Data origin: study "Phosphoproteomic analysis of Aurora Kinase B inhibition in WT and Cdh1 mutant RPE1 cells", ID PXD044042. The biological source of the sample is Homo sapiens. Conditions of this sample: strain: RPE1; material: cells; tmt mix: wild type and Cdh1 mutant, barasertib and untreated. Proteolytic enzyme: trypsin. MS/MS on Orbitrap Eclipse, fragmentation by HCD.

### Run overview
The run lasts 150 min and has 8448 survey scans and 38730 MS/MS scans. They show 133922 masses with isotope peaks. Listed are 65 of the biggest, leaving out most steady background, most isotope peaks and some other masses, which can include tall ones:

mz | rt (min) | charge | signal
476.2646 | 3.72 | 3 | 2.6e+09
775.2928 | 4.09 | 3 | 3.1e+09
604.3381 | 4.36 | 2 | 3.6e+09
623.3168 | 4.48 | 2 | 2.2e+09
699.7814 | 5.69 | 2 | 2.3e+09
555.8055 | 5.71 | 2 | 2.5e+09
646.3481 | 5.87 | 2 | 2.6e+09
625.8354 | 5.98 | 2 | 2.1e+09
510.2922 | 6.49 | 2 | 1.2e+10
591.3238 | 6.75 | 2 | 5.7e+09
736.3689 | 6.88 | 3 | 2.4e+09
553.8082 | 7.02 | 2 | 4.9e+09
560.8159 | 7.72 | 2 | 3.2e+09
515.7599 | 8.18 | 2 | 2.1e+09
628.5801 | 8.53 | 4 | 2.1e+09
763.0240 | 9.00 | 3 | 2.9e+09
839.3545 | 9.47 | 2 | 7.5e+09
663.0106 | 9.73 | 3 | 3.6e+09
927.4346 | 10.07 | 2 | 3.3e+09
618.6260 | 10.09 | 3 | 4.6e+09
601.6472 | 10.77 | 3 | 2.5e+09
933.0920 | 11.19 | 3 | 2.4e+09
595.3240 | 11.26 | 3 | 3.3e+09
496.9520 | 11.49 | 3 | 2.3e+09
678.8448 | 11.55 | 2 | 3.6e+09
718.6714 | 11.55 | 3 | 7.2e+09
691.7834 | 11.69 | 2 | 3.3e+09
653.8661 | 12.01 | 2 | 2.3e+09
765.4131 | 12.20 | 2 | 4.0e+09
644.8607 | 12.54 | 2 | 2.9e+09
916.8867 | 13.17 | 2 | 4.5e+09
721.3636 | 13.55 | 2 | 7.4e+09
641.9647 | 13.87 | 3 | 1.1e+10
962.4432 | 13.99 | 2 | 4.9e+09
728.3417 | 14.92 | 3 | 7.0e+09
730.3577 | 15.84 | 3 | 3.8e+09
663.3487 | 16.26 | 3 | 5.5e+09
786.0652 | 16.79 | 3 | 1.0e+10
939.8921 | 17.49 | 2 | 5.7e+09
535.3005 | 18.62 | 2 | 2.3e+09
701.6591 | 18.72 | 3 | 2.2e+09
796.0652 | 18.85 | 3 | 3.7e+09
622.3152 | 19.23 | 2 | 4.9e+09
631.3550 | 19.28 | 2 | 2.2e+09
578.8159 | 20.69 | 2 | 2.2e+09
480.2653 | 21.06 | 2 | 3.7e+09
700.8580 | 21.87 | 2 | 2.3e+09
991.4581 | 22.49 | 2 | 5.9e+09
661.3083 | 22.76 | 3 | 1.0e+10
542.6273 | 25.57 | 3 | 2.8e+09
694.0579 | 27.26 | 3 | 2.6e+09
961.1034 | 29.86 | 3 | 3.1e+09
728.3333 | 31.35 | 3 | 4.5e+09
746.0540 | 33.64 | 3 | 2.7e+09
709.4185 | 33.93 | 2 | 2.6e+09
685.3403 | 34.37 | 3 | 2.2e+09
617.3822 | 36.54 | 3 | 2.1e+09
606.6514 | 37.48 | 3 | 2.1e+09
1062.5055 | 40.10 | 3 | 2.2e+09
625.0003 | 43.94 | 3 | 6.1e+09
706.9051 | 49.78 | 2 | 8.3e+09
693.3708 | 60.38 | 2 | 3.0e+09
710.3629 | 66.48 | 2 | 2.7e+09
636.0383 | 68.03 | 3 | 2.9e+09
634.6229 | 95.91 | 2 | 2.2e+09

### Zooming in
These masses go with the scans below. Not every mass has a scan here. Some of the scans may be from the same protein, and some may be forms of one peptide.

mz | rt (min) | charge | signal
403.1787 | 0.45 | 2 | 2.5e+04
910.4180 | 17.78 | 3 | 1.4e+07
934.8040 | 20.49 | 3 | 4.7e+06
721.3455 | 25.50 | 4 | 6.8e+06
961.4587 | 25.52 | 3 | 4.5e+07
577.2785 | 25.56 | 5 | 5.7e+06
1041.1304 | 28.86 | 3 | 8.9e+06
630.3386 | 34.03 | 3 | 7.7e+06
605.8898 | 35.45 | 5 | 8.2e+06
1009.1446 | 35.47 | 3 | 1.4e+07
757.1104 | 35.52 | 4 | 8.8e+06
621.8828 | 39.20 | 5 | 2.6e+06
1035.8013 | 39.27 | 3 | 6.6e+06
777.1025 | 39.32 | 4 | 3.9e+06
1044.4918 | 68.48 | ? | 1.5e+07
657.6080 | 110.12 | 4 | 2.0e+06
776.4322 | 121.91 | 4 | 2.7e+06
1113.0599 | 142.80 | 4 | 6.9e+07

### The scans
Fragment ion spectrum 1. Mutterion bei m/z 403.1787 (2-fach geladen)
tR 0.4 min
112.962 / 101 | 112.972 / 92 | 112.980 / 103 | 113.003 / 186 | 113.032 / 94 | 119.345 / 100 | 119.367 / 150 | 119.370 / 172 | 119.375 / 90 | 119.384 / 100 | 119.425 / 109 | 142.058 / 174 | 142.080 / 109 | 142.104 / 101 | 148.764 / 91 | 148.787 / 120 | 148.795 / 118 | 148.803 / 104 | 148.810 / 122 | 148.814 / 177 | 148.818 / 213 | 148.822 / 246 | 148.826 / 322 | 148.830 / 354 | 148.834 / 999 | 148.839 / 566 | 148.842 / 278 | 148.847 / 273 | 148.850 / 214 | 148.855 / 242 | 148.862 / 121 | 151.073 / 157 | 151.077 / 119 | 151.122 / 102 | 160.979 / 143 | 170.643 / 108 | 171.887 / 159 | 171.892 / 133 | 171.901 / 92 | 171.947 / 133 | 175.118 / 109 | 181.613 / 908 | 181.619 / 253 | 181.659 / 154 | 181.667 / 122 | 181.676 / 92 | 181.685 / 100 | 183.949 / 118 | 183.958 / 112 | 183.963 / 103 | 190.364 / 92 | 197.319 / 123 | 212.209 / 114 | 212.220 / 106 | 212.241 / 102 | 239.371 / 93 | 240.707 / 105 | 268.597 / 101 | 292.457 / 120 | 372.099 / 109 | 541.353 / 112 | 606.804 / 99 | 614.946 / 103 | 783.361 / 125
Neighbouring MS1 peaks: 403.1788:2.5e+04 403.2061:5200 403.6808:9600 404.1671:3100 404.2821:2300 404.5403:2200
Peptide call: no confident match

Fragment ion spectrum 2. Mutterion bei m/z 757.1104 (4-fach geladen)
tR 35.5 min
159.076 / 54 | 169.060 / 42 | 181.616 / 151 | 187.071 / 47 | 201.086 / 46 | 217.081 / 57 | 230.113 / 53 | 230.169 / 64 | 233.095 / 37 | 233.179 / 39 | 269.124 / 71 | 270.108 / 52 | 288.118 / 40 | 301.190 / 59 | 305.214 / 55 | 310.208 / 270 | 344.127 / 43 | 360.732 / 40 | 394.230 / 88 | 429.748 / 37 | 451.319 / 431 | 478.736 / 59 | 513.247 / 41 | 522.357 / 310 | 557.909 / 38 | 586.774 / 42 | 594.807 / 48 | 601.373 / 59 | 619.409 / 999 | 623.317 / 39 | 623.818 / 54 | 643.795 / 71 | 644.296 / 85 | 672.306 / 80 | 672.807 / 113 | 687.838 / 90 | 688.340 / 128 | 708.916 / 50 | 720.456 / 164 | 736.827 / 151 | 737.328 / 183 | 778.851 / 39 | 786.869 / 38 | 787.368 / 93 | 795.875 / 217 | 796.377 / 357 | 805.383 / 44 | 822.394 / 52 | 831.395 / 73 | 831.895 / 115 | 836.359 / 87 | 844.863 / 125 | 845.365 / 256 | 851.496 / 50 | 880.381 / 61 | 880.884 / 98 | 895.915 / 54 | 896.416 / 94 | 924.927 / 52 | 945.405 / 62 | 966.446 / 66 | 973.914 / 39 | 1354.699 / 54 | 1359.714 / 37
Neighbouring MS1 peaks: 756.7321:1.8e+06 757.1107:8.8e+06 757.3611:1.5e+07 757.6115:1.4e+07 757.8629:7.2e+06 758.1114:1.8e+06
Peptide call: [TMTpro]-RAS[Phospho]WASENGETDAEGTQMTPAK[TMTpro]
Match probability: 99%
From: General transcription factor 3C polypeptide 1 (GTF3C1, Q12789)
Peaks accounted for: y1 at 451.319, y2 at 522.357, y3 at 619.409, y3^2 at 310.208, y4 at 720.456, y4^2 at 360.732, y5 at 851.496, b5^2 at 478.736, b7^2 at 586.774, b8^2 at 643.795, b9^2 at 672.306, b10^2 at 736.827, b12^2 at 844.863, b13^2 at 880.381, b3-H3PO4 at 601.373, b3-H3PO4^2 at 301.190, b4-H3PO4^2 at 394.230, b5-H3PO4^2 at 429.748, b6-H2O^2 at 513.247, b8-H3PO4^2 at 594.807, b9-H3PO4^2 at 623.317, b10-H3PO4^2 at 687.838, b12-H3PO4^2 at 795.875, b12-NH3^2 at 836.359, b13-H3PO4^2 at 831.395, b14-H3PO4^2 at 895.915, int AS at 159.076, int GE-H2O at 169.060, int GE at 187.071, int AE at 201.086, int SE at 217.081, int TQ at 230.113, int MT at 233.095, int ASE-H2O at 270.108, int ASE at 288.118, tag ion at 305.214, b9-H3PO4^2+i at 623.818, b8^2+i at 644.296, b9^2+i at 672.807, b10-H3PO4^2+i at 688.340, b10^2+i at 737.328, b12-H3PO4^2+i at 796.377, b13-H3PO4^2+i at 831.895, b13^2+i at 880.884, b14-H3PO4^2+i at 896.416

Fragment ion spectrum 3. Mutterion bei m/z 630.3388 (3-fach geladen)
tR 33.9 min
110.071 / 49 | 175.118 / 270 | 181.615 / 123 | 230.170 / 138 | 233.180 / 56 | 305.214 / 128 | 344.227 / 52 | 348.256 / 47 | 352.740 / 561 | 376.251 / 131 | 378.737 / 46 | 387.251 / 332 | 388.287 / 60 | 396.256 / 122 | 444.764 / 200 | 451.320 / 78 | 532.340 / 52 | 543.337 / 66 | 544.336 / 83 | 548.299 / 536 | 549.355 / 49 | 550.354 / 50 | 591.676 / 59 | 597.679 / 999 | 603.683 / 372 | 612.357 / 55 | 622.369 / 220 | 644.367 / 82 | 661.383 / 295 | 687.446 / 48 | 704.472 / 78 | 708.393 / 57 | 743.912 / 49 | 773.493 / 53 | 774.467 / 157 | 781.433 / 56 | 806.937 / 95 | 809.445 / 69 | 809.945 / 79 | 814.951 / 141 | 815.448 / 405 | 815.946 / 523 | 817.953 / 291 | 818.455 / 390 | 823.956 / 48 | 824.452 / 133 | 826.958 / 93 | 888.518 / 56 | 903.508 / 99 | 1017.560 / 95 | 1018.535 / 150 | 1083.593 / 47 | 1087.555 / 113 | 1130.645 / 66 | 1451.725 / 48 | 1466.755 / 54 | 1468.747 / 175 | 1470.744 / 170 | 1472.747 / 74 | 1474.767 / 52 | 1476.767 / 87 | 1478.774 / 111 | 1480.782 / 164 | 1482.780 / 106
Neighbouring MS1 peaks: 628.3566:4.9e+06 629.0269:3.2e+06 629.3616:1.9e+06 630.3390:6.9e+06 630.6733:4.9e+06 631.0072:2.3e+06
Peptide call: no confident match

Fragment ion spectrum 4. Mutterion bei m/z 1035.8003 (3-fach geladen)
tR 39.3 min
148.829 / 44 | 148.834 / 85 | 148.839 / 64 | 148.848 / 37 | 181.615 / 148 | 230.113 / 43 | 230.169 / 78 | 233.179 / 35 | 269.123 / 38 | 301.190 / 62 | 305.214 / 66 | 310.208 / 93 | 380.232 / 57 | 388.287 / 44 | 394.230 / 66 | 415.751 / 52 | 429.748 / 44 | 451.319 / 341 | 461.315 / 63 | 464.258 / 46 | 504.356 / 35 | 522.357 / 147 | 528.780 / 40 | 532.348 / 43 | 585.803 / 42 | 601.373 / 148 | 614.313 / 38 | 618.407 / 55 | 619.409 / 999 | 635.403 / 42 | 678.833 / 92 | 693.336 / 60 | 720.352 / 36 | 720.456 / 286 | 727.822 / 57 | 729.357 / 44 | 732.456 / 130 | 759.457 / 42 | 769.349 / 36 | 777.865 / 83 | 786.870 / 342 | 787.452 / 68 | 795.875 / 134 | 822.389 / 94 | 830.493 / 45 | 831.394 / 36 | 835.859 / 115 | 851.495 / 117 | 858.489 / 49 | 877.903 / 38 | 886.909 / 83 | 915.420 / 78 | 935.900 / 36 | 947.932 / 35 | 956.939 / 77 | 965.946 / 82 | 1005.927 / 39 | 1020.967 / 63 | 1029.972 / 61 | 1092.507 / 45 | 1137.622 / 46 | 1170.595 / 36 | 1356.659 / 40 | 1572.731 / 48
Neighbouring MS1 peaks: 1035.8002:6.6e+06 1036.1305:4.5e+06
Relative to scan 2, this peptide measures about 79.97 Da heavier. Shared peaks include that scan's y1, y2, y3, y3^2, y4 and y5.
Peptide call: [TMTpro]-RAS[Phospho]WAS[Phospho]ENGETDAEGTQMTPAK[TMTpro]
Match probability: 95%
From: General transcription factor 3C polypeptide 1 (GTF3C1, Q12789)
Peaks accounted for: y1 at 451.319, y2 at 522.357, y3 at 619.409, y3^2 at 310.208, y4 at 720.456, y5 at 851.495, y8 at 1137.622, b1 at 461.315, b2 at 532.348, b3-H3PO4 at 601.373, b3-H3PO4^2 at 301.190, b4-H3PO4 at 787.452, b4-H3PO4^2 at 394.230, b5-H3PO4 at 858.489, b5-H3PO4^2 at 429.748, b10-H3PO4^2 at 727.822, b12-H3PO4^2 at 835.859, b14-H3PO4^2 at 935.900, a2 at 504.356, int TQ at 230.113, tag ion at 305.214

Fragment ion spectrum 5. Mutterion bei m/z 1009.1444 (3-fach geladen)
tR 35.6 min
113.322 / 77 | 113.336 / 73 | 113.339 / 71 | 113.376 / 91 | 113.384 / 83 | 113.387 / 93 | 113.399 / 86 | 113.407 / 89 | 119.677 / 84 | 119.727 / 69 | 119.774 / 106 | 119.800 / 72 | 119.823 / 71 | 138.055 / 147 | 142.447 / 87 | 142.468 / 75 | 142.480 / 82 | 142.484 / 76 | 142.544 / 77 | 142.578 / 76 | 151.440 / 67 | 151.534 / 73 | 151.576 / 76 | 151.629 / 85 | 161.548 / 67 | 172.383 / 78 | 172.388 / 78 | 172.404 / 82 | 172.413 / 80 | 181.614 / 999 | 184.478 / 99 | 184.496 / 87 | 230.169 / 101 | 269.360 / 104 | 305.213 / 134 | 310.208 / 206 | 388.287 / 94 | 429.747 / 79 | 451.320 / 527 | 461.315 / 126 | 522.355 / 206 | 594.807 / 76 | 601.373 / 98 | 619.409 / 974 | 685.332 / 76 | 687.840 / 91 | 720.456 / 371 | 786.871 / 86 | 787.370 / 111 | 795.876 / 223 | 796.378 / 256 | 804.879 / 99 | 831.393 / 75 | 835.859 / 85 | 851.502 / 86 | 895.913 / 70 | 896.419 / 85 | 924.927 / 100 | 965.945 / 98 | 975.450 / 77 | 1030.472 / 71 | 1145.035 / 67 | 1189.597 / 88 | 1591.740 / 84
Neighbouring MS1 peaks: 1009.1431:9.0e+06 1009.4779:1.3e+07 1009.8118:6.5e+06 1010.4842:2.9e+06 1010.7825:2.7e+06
The same neutral mass as scan 2, in a different charge state and at about the same time. The peaks in common include that scan's y1, y2, y3, y3^2, y4 and y5.
Peptide call: [TMTpro]-RAS[Phospho]WASENGETDAEGTQMTPAK[TMTpro]
Match probability: 85%
Other contenders: [TMTpro]-RASWAS[Phospho]ENGETDAEGTQMTPAK[TMTpro] 15%
From: General transcription factor 3C polypeptide 1 (GTF3C1, Q12789)
Peaks accounted for (best match): y1 at 451.320, y2 at 522.355, y3 at 619.409, y3^2 at 310.208, y4 at 720.456, y5 at 851.502, b1 at 461.315, b3-H3PO4 at 601.373, b5-H3PO4^2 at 429.747, b8-H3PO4^2 at 594.807, b10-H3PO4^2 at 687.840, b12-H3PO4^2 at 795.876, b12-H2O^2 at 835.859, b13-H3PO4^2 at 831.393, b14-H3PO4^2 at 895.913, tag ion at 305.213, b12-H3PO4^2+i at 796.378, b14-H3PO4^2+i at 896.419

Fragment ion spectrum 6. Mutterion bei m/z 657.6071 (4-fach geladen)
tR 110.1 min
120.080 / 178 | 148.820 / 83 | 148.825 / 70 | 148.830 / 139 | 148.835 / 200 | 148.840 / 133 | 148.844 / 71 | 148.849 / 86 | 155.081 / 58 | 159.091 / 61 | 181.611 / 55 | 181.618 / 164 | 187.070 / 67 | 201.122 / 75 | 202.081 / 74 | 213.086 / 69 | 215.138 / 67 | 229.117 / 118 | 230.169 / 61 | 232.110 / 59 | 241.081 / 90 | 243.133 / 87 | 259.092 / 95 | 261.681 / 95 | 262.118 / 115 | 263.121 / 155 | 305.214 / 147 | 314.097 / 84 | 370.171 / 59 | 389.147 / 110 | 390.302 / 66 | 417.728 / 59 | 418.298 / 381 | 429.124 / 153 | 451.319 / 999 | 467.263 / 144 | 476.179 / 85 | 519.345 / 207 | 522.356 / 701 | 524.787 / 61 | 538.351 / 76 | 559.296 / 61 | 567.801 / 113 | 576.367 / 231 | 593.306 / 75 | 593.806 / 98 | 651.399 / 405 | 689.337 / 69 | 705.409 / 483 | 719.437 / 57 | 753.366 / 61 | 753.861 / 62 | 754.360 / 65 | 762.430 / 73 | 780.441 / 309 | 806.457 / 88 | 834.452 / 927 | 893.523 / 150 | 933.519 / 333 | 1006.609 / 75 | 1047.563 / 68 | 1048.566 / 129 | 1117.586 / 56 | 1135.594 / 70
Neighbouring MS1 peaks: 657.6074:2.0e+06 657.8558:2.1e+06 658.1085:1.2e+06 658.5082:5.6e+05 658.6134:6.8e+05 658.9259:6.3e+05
Peptide call: [TMTpro]-LTGEEVNSC[Carbamidomethyl]VEVLLEEAK[TMTpro]
Match probability: 99%
From: Cysteine--tRNA ligase, cytoplasmic (CARS1, P49589)
Peaks accounted for: y1 at 451.319, y2 at 522.356, y2^2 at 261.681, y3 at 651.399, y4 at 780.441, y5 at 893.523, y6 at 1006.609, b1 at 418.298, b2 at 519.345, b3 at 576.367, b4 at 705.409, b5 at 834.452, b6 at 933.519, b7 at 1047.563, y4-H2O at 762.430, a1 at 390.302, a5 at 806.457, int GE at 187.070, int EV-CO at 201.122, int NS at 202.081, int LE-CO at 215.138, int EV at 229.117, int EE-H2O at 241.081, int LE at 243.133, int EE at 259.092, int C[Carbamidomethyl]VE at 389.147, int SC[Carbamidomethyl]VE at 476.179, tag ion at 305.214

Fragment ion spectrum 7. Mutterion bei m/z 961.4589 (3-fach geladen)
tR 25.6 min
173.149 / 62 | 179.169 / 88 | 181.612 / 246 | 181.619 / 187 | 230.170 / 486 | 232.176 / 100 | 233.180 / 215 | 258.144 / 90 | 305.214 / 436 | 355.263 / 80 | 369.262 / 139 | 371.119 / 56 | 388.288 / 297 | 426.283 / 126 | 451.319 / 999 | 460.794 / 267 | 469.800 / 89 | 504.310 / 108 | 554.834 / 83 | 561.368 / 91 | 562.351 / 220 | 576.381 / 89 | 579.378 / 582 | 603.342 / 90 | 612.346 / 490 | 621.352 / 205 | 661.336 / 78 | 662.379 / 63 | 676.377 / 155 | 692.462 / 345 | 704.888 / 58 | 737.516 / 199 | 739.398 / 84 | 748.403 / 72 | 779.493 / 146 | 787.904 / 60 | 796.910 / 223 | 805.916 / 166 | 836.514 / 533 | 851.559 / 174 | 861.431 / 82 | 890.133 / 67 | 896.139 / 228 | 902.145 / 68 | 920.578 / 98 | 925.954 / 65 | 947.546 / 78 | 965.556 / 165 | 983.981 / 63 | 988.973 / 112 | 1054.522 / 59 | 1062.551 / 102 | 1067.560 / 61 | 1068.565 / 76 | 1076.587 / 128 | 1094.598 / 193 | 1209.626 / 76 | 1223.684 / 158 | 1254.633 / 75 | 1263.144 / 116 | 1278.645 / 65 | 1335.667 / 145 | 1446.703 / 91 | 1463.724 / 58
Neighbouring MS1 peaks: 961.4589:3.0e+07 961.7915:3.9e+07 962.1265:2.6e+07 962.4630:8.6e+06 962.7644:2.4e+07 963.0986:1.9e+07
Peptide call: [TMTpro]-K[TMTpro]NS[Phospho]STDQGS[Phospho]DEEGSLQK[TMTpro]
Match probability: 80%
Other contenders: [TMTpro]-K[TMTpro]NSS[Phospho]TDQGS[Phospho]DEEGSLQK[TMTpro] 20%
From: General transcription factor 3C polypeptide 1 (GTF3C1, Q12789)
Peaks accounted for (best match): y1 at 451.319, y2 at 579.378, y3 at 692.462, y4 at 779.493, y5 at 836.514, y6 at 965.556, y7 at 1094.598, y8 at 1209.626, b1 at 737.516, b1^2 at 369.262, b2 at 851.559, b2^2 at 426.283, b6^2 at 661.336, y2-H2O at 561.368, y2-NH3 at 562.351, y6-H2O at 947.546, y7-H2O at 1076.587, y9-H3PO4 at 1278.645, y10-H3PO4 at 1335.667, y11-H3PO4 at 1463.724, b3-H3PO4 at 920.578, b3-H3PO4^2 at 460.794, b4-H3PO4^2 at 504.310, b5-H3PO4^2 at 554.834, b6-H3PO4 at 1223.684, b6-H3PO4^2 at 612.346, b7-H3PO4^2 at 676.377, b8-H3PO4^2 at 704.888, int GSL at 258.144, tag ion at 305.214

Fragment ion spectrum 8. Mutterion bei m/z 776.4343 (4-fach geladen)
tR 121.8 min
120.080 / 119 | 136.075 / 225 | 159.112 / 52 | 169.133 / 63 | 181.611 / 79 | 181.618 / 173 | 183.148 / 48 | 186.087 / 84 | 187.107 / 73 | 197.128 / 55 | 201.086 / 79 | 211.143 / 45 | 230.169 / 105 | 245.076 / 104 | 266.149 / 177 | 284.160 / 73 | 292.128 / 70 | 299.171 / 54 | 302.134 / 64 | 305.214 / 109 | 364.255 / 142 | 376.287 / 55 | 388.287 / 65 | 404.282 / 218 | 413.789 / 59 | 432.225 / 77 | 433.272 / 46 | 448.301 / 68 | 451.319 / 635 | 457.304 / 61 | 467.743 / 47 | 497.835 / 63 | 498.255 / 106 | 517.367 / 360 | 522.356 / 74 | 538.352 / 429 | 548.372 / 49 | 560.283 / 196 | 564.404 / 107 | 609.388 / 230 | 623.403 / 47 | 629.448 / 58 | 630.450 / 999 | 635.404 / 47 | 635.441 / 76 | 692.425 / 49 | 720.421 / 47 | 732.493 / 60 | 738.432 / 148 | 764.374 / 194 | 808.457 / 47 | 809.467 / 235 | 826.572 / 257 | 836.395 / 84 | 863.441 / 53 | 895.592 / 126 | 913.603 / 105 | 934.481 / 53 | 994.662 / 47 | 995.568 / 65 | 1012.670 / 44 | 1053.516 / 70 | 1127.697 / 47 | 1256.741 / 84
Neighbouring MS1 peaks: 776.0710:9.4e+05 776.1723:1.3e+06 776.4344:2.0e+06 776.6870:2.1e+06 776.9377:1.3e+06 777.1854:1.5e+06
Peptide call: [TMTpro]-VILPVSVDEYQVGQLYSVAEASK[TMTpro]
Match probability: 99%
From: Phosphatidylinositol transfer protein alpha isoform (PITPNA, Q00169)
Peaks accounted for: y1 at 451.319, y2 at 538.352, y3 at 609.388, y4 at 738.432, y5 at 809.467, y7 at 995.568, b1 at 404.282, b2 at 517.367, b3 at 630.450, b5 at 826.572, b6 at 913.603, b7 at 1012.670, b8 at 1127.697, b9 at 1256.741, y4-H2O at 720.421, b6-H2O at 895.592, b7-H2O at 994.662, a1 at 376.287, int VS-CO at 159.112, int PV-CO at 169.133, int LP-CO at 183.148, int GQ at 186.087, int VS at 187.107, int PV at 197.128, int AE at 201.086, int LP at 211.143, int DE at 245.076, int PVS-H2O at 266.149, int PVS at 284.160, int YQ at 292.128, int GQL at 299.171, int SVD at 302.134, int PVSVD at 498.255, immonium Y at 136.075, tag ion at 305.214

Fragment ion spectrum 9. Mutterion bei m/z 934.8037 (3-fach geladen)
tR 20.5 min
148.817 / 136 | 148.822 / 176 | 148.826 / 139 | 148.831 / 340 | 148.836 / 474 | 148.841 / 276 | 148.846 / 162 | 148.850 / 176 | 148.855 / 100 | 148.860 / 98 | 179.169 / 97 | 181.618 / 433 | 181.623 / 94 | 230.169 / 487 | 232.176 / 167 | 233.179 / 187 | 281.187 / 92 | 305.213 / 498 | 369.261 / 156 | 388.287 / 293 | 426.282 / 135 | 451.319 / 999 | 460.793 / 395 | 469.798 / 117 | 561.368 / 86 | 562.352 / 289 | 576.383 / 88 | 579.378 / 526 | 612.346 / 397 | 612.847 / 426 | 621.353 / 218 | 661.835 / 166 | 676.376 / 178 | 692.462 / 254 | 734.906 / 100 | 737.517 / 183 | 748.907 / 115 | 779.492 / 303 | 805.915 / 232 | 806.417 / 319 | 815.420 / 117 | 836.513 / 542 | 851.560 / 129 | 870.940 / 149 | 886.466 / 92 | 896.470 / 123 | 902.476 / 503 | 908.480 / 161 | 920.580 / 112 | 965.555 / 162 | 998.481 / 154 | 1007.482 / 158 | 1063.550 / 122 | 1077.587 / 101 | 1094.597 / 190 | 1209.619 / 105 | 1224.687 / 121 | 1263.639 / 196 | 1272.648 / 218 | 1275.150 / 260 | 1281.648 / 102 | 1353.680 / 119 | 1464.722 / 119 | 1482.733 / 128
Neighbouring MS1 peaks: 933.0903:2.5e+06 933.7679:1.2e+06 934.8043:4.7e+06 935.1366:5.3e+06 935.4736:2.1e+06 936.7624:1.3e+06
Peptide call: [TMTpro]-K[TMTpro]NS[Phospho]STDQGSDEEGSLQK[TMTpro]
Match probability: 55%
Other contenders: [TMTpro]-K[TMTpro]NSS[Phospho]TDQGSDEEGSLQK[TMTpro] 20%; [TMTpro]-K[TMTpro]NSST[Phospho]DQGSDEEGSLQK[TMTpro] 20%
From: General transcription factor 3C polypeptide 1 (GTF3C1, Q12789)
Peaks accounted for (best match): y1 at 451.319, y2 at 579.378, y3 at 692.462, y4 at 779.492, y5 at 836.513, y6 at 965.555, y7 at 1094.597, y8 at 1209.619, y10 at 1353.680, b1 at 737.517, b1^2 at 369.261, b2 at 851.560, b2^2 at 426.282, y2-H2O at 561.368, y2-NH3 at 562.352, y11-NH3 at 1464.722, b3-H3PO4 at 920.580, b3-H3PO4^2 at 460.793, b6-H3PO4^2 at 612.346, b7-H3PO4^2 at 676.376, b10-H3PO4^2 at 805.915, tag ion at 305.213, b6-H3PO4^2+i at 612.847, b10-H3PO4^2+i at 806.417

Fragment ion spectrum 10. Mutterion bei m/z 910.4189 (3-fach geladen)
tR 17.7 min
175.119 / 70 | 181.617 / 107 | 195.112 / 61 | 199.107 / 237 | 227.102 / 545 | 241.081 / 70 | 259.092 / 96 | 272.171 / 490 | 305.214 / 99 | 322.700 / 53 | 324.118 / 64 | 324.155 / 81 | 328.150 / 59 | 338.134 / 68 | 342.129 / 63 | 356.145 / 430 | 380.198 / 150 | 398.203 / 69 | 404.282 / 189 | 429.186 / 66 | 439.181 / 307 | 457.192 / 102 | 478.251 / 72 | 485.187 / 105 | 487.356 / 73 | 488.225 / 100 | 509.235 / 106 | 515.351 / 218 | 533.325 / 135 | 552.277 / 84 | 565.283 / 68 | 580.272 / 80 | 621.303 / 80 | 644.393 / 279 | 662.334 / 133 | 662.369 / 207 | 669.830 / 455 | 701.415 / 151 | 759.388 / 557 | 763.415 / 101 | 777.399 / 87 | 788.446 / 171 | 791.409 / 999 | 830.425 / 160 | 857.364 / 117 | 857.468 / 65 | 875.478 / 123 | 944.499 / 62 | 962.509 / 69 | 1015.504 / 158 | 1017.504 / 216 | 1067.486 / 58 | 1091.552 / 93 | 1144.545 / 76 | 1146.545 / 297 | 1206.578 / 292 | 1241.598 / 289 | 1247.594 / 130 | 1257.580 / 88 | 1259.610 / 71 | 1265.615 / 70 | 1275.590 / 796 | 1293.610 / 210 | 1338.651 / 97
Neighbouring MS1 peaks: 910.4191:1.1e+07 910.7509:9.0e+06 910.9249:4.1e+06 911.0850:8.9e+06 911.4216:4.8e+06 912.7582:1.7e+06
Peptide call: [TMTpro]-PLEGSSSEDSPPEGQAPPSHS[Phospho]PR
Match probability: 98%
From: General transcription factor 3C polypeptide 1 (GTF3C1, Q12789)
Peaks accounted for: y1 at 175.119, y2 at 272.171, y7 at 857.364, y7^2 at 429.186, b2 at 515.351, b3 at 644.393, b4 at 701.415, b5 at 788.446, b6 at 875.478, b7 at 962.509, b8 at 1091.552, b9 at 1206.578, b10 at 1293.610, y4-H3PO4 at 478.251, y5-H3PO4 at 565.283, y6-H3PO4 at 662.334, y7-H3PO4 at 759.388, y7-H3PO4^2 at 380.198, y8-H3PO4 at 830.425, y10-H3PO4 at 1015.504, y11-H3PO4 at 1144.545, y12-H3PO4 at 1241.598, y12-H3PO4^2 at 621.303, y13-H3PO4 at 1338.651, y13-H3PO4^2 at 669.830, b6-H2O at 857.468, b7-H2O at 944.499, b10-H2O at 1275.590, a2 at 487.356, a10 at 1265.615, int PP at 195.112, int PE-CO at 199.107, int PE at 227.102, int PPE at 324.155, int PPEGQ at 509.235, int PPEGQA at 580.272, tag ion at 305.214

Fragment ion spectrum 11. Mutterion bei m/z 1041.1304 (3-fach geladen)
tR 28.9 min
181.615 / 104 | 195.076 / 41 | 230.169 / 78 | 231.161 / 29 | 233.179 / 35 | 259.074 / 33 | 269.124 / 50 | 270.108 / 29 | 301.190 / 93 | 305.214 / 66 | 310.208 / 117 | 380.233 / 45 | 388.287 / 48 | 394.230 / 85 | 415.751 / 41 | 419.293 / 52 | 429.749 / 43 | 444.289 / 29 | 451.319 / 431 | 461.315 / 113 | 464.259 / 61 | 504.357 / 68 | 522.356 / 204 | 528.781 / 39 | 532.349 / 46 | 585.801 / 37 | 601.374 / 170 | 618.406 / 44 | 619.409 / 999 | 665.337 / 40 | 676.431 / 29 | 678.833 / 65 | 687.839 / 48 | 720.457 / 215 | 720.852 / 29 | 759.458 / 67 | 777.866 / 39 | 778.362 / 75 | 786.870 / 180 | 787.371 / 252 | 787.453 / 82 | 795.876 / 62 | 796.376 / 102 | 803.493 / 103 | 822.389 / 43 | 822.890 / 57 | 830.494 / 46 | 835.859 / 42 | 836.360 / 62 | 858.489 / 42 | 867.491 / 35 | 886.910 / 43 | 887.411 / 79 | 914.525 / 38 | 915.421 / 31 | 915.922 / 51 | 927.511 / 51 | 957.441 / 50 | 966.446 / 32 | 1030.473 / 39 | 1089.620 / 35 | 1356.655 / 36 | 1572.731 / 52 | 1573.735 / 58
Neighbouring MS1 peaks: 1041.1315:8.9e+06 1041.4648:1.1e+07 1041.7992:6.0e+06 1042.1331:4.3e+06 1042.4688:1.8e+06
Against scan 4, this peptide measures about 15.99 Da heavier. Shared peaks include that scan's b1, b2, y1, y2, y3, y3^2 and y4. Shifted by that mass: scan 4's y5 to 867.491.
Peptide call: [TMTpro]-RAS[Phospho]WASENGETDAEGT[Phospho]QM[Oxidation]TPAK[TMTpro]
Match probability: 65%
Other contenders: [TMTpro]-RAS[Phospho]WASENGET[Phospho]DAEGTQM[Oxidation]TPAK[TMTpro] 30%
From: General transcription factor 3C polypeptide 1 (GTF3C1, Q12789)
Peaks accounted for (best match): y1 at 451.319, y2 at 522.356, y3 at 619.409, y3^2 at 310.208, y4 at 720.457, y5 at 867.491, b1 at 461.315, b1^2 at 231.161, b2 at 532.349, y5-CH4SO at 803.493, b3-H3PO4 at 601.374, b3-H3PO4^2 at 301.190, b4-H3PO4 at 787.453, b4-H3PO4^2 at 394.230, b5-H3PO4 at 858.489, b5-H3PO4^2 at 429.749, b10-H3PO4^2 at 687.839, b12-H3PO4^2 at 795.876, b12-H2O^2 at 835.859, a2 at 504.357, tag ion at 305.214, b12-H3PO4^2+i at 796.376, b12-H2O^2+i at 836.360

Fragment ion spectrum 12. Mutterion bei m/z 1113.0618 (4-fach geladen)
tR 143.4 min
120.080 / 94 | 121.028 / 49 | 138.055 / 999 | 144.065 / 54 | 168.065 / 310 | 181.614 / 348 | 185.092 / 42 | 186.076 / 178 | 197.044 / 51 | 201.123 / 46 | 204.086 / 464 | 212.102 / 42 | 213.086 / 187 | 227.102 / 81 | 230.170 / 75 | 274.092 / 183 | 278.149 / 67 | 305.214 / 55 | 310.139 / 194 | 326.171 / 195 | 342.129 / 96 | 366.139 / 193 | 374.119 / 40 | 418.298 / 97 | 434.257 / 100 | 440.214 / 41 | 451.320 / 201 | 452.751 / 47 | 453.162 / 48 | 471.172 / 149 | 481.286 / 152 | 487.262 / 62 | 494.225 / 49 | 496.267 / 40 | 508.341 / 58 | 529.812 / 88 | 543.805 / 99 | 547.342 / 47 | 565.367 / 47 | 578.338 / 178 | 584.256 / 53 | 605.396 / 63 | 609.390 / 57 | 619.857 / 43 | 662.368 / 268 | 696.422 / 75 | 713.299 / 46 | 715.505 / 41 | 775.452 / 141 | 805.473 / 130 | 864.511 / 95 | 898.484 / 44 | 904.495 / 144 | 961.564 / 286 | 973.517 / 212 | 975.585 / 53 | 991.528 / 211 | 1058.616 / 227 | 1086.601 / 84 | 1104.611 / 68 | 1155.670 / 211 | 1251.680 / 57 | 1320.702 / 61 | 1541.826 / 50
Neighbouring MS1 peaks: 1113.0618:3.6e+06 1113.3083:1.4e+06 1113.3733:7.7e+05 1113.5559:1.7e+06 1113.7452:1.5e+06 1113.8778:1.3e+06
Peptide call: no peptide assigned

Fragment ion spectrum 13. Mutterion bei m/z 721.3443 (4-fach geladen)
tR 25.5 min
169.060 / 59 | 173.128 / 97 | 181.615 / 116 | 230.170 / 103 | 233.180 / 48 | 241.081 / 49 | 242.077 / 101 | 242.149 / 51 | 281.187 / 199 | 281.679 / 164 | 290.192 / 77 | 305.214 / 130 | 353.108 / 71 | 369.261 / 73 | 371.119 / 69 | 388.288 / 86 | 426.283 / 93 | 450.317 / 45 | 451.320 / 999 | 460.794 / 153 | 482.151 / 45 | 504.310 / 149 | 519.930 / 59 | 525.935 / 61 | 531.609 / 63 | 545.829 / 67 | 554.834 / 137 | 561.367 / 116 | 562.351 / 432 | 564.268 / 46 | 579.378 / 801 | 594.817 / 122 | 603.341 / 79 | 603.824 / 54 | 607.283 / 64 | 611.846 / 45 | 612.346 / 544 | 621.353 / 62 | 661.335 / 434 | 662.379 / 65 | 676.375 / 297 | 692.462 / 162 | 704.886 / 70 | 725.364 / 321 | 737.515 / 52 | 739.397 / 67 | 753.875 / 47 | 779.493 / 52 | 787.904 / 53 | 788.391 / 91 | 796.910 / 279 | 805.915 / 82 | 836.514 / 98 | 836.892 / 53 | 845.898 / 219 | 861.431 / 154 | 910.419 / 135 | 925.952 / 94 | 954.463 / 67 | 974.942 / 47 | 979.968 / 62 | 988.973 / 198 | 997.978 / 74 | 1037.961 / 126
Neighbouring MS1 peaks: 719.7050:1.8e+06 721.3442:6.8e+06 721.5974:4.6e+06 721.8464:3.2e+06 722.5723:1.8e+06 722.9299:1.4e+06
Peptide call: [TMTpro]-K[TMTpro]NS[Phospho]STDQGS[Phospho]DEEGSLQK[TMTpro]
Match probability: 90%
Other contenders: [TMTpro]-K[TMTpro]NSS[Phospho]TDQGS[Phospho]DEEGSLQK[TMTpro] 5%
From: General transcription factor 3C polypeptide 1 (GTF3C1, Q12789)
Peaks accounted for (best match): y1 at 451.320, y2 at 579.378, y2^2 at 290.192, y3 at 692.462, y4 at 779.493, y5 at 836.514, b1 at 737.515, b1^2 at 369.261, b2^2 at 426.283, b5^2 at 603.824, b6^2 at 661.335, b7^2 at 725.364, b8^2 at 753.875, y2-H2O at 561.367, y2-NH3 at 562.351, y2-NH3^2 at 281.679, b3-H3PO4^2 at 460.794, b4-H3PO4^2 at 504.310, b5-H3PO4^2 at 554.834, b5-H2O^2 at 594.817, b6-H3PO4^2 at 612.346, b7-H3PO4^2 at 676.375, b8-H3PO4^2 at 704.886, b9-H3PO4^2 at 788.391, b10-H3PO4^2 at 845.898, b11-H3PO4^2 at 910.419, b12-H3PO4^2 at 974.942, int LQ at 242.149, tag ion at 305.214

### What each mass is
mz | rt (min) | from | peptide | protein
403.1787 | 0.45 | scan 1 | not assigned | -
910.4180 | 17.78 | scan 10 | [TMTpro]-PLEGSSSEDSPPEGQAPPSHS[Phospho]PR | GTF3C1
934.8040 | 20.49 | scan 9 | [TMTpro]-K[TMTpro]NS[Phospho]STDQGSDEEGSLQK[TMTpro] (site uncertain) | GTF3C1
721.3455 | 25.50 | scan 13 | [TMTpro]-K[TMTpro]NS[Phospho]STDQGS[Phospho]DEEGSLQK[TMTpro] (site uncertain) | GTF3C1
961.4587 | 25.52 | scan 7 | [TMTpro]-K[TMTpro]NS[Phospho]STDQGS[Phospho]DEEGSLQK[TMTpro] (site uncertain) | GTF3C1
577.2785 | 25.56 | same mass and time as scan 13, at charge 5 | [TMTpro]-K[TMTpro]NS[Phospho]STDQGS[Phospho]DEEGSLQK[TMTpro] (site uncertain) | GTF3C1
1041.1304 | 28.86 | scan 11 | [TMTpro]-RAS[Phospho]WASENGETDAEGT[Phospho]QM[Oxidation]TPAK[TMTpro] (site uncertain) | GTF3C1
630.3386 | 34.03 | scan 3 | not assigned | -
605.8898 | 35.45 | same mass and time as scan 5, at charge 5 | [TMTpro]-RAS[Phospho]WASENGETDAEGTQMTPAK[TMTpro] (site uncertain) | GTF3C1
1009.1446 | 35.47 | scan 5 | [TMTpro]-RAS[Phospho]WASENGETDAEGTQMTPAK[TMTpro] (site uncertain) | GTF3C1
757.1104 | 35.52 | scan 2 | [TMTpro]-RAS[Phospho]WASENGETDAEGTQMTPAK[TMTpro] | GTF3C1
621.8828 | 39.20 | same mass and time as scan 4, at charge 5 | [TMTpro]-RAS[Phospho]WAS[Phospho]ENGETDAEGTQMTPAK[TMTpro] | GTF3C1
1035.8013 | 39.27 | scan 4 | [TMTpro]-RAS[Phospho]WAS[Phospho]ENGETDAEGTQMTPAK[TMTpro] | GTF3C1
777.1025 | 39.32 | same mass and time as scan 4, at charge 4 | [TMTpro]-RAS[Phospho]WAS[Phospho]ENGETDAEGTQMTPAK[TMTpro] | GTF3C1
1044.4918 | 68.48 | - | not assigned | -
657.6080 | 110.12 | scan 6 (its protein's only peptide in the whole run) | [TMTpro]-LTGEEVNSC[Carbamidomethyl]VEVLLEEAK[TMTpro] | CARS1 (rests on one peptide)
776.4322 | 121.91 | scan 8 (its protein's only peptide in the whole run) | [TMTpro]-VILPVSVDEYQVGQLYSVAEASK[TMTpro] | PITPNA (rests on one peptide)
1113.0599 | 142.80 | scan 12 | not assigned | -

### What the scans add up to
- Scans 2, 4, 5, 7, 9, 10, 11 and 13: 3 peptides of General transcription factor 3C polypeptide 1 (GTF3C1, Q12789). These scans cover residues 1060-1076, 1836-1858 and 1863-1884 of its 2109 residues.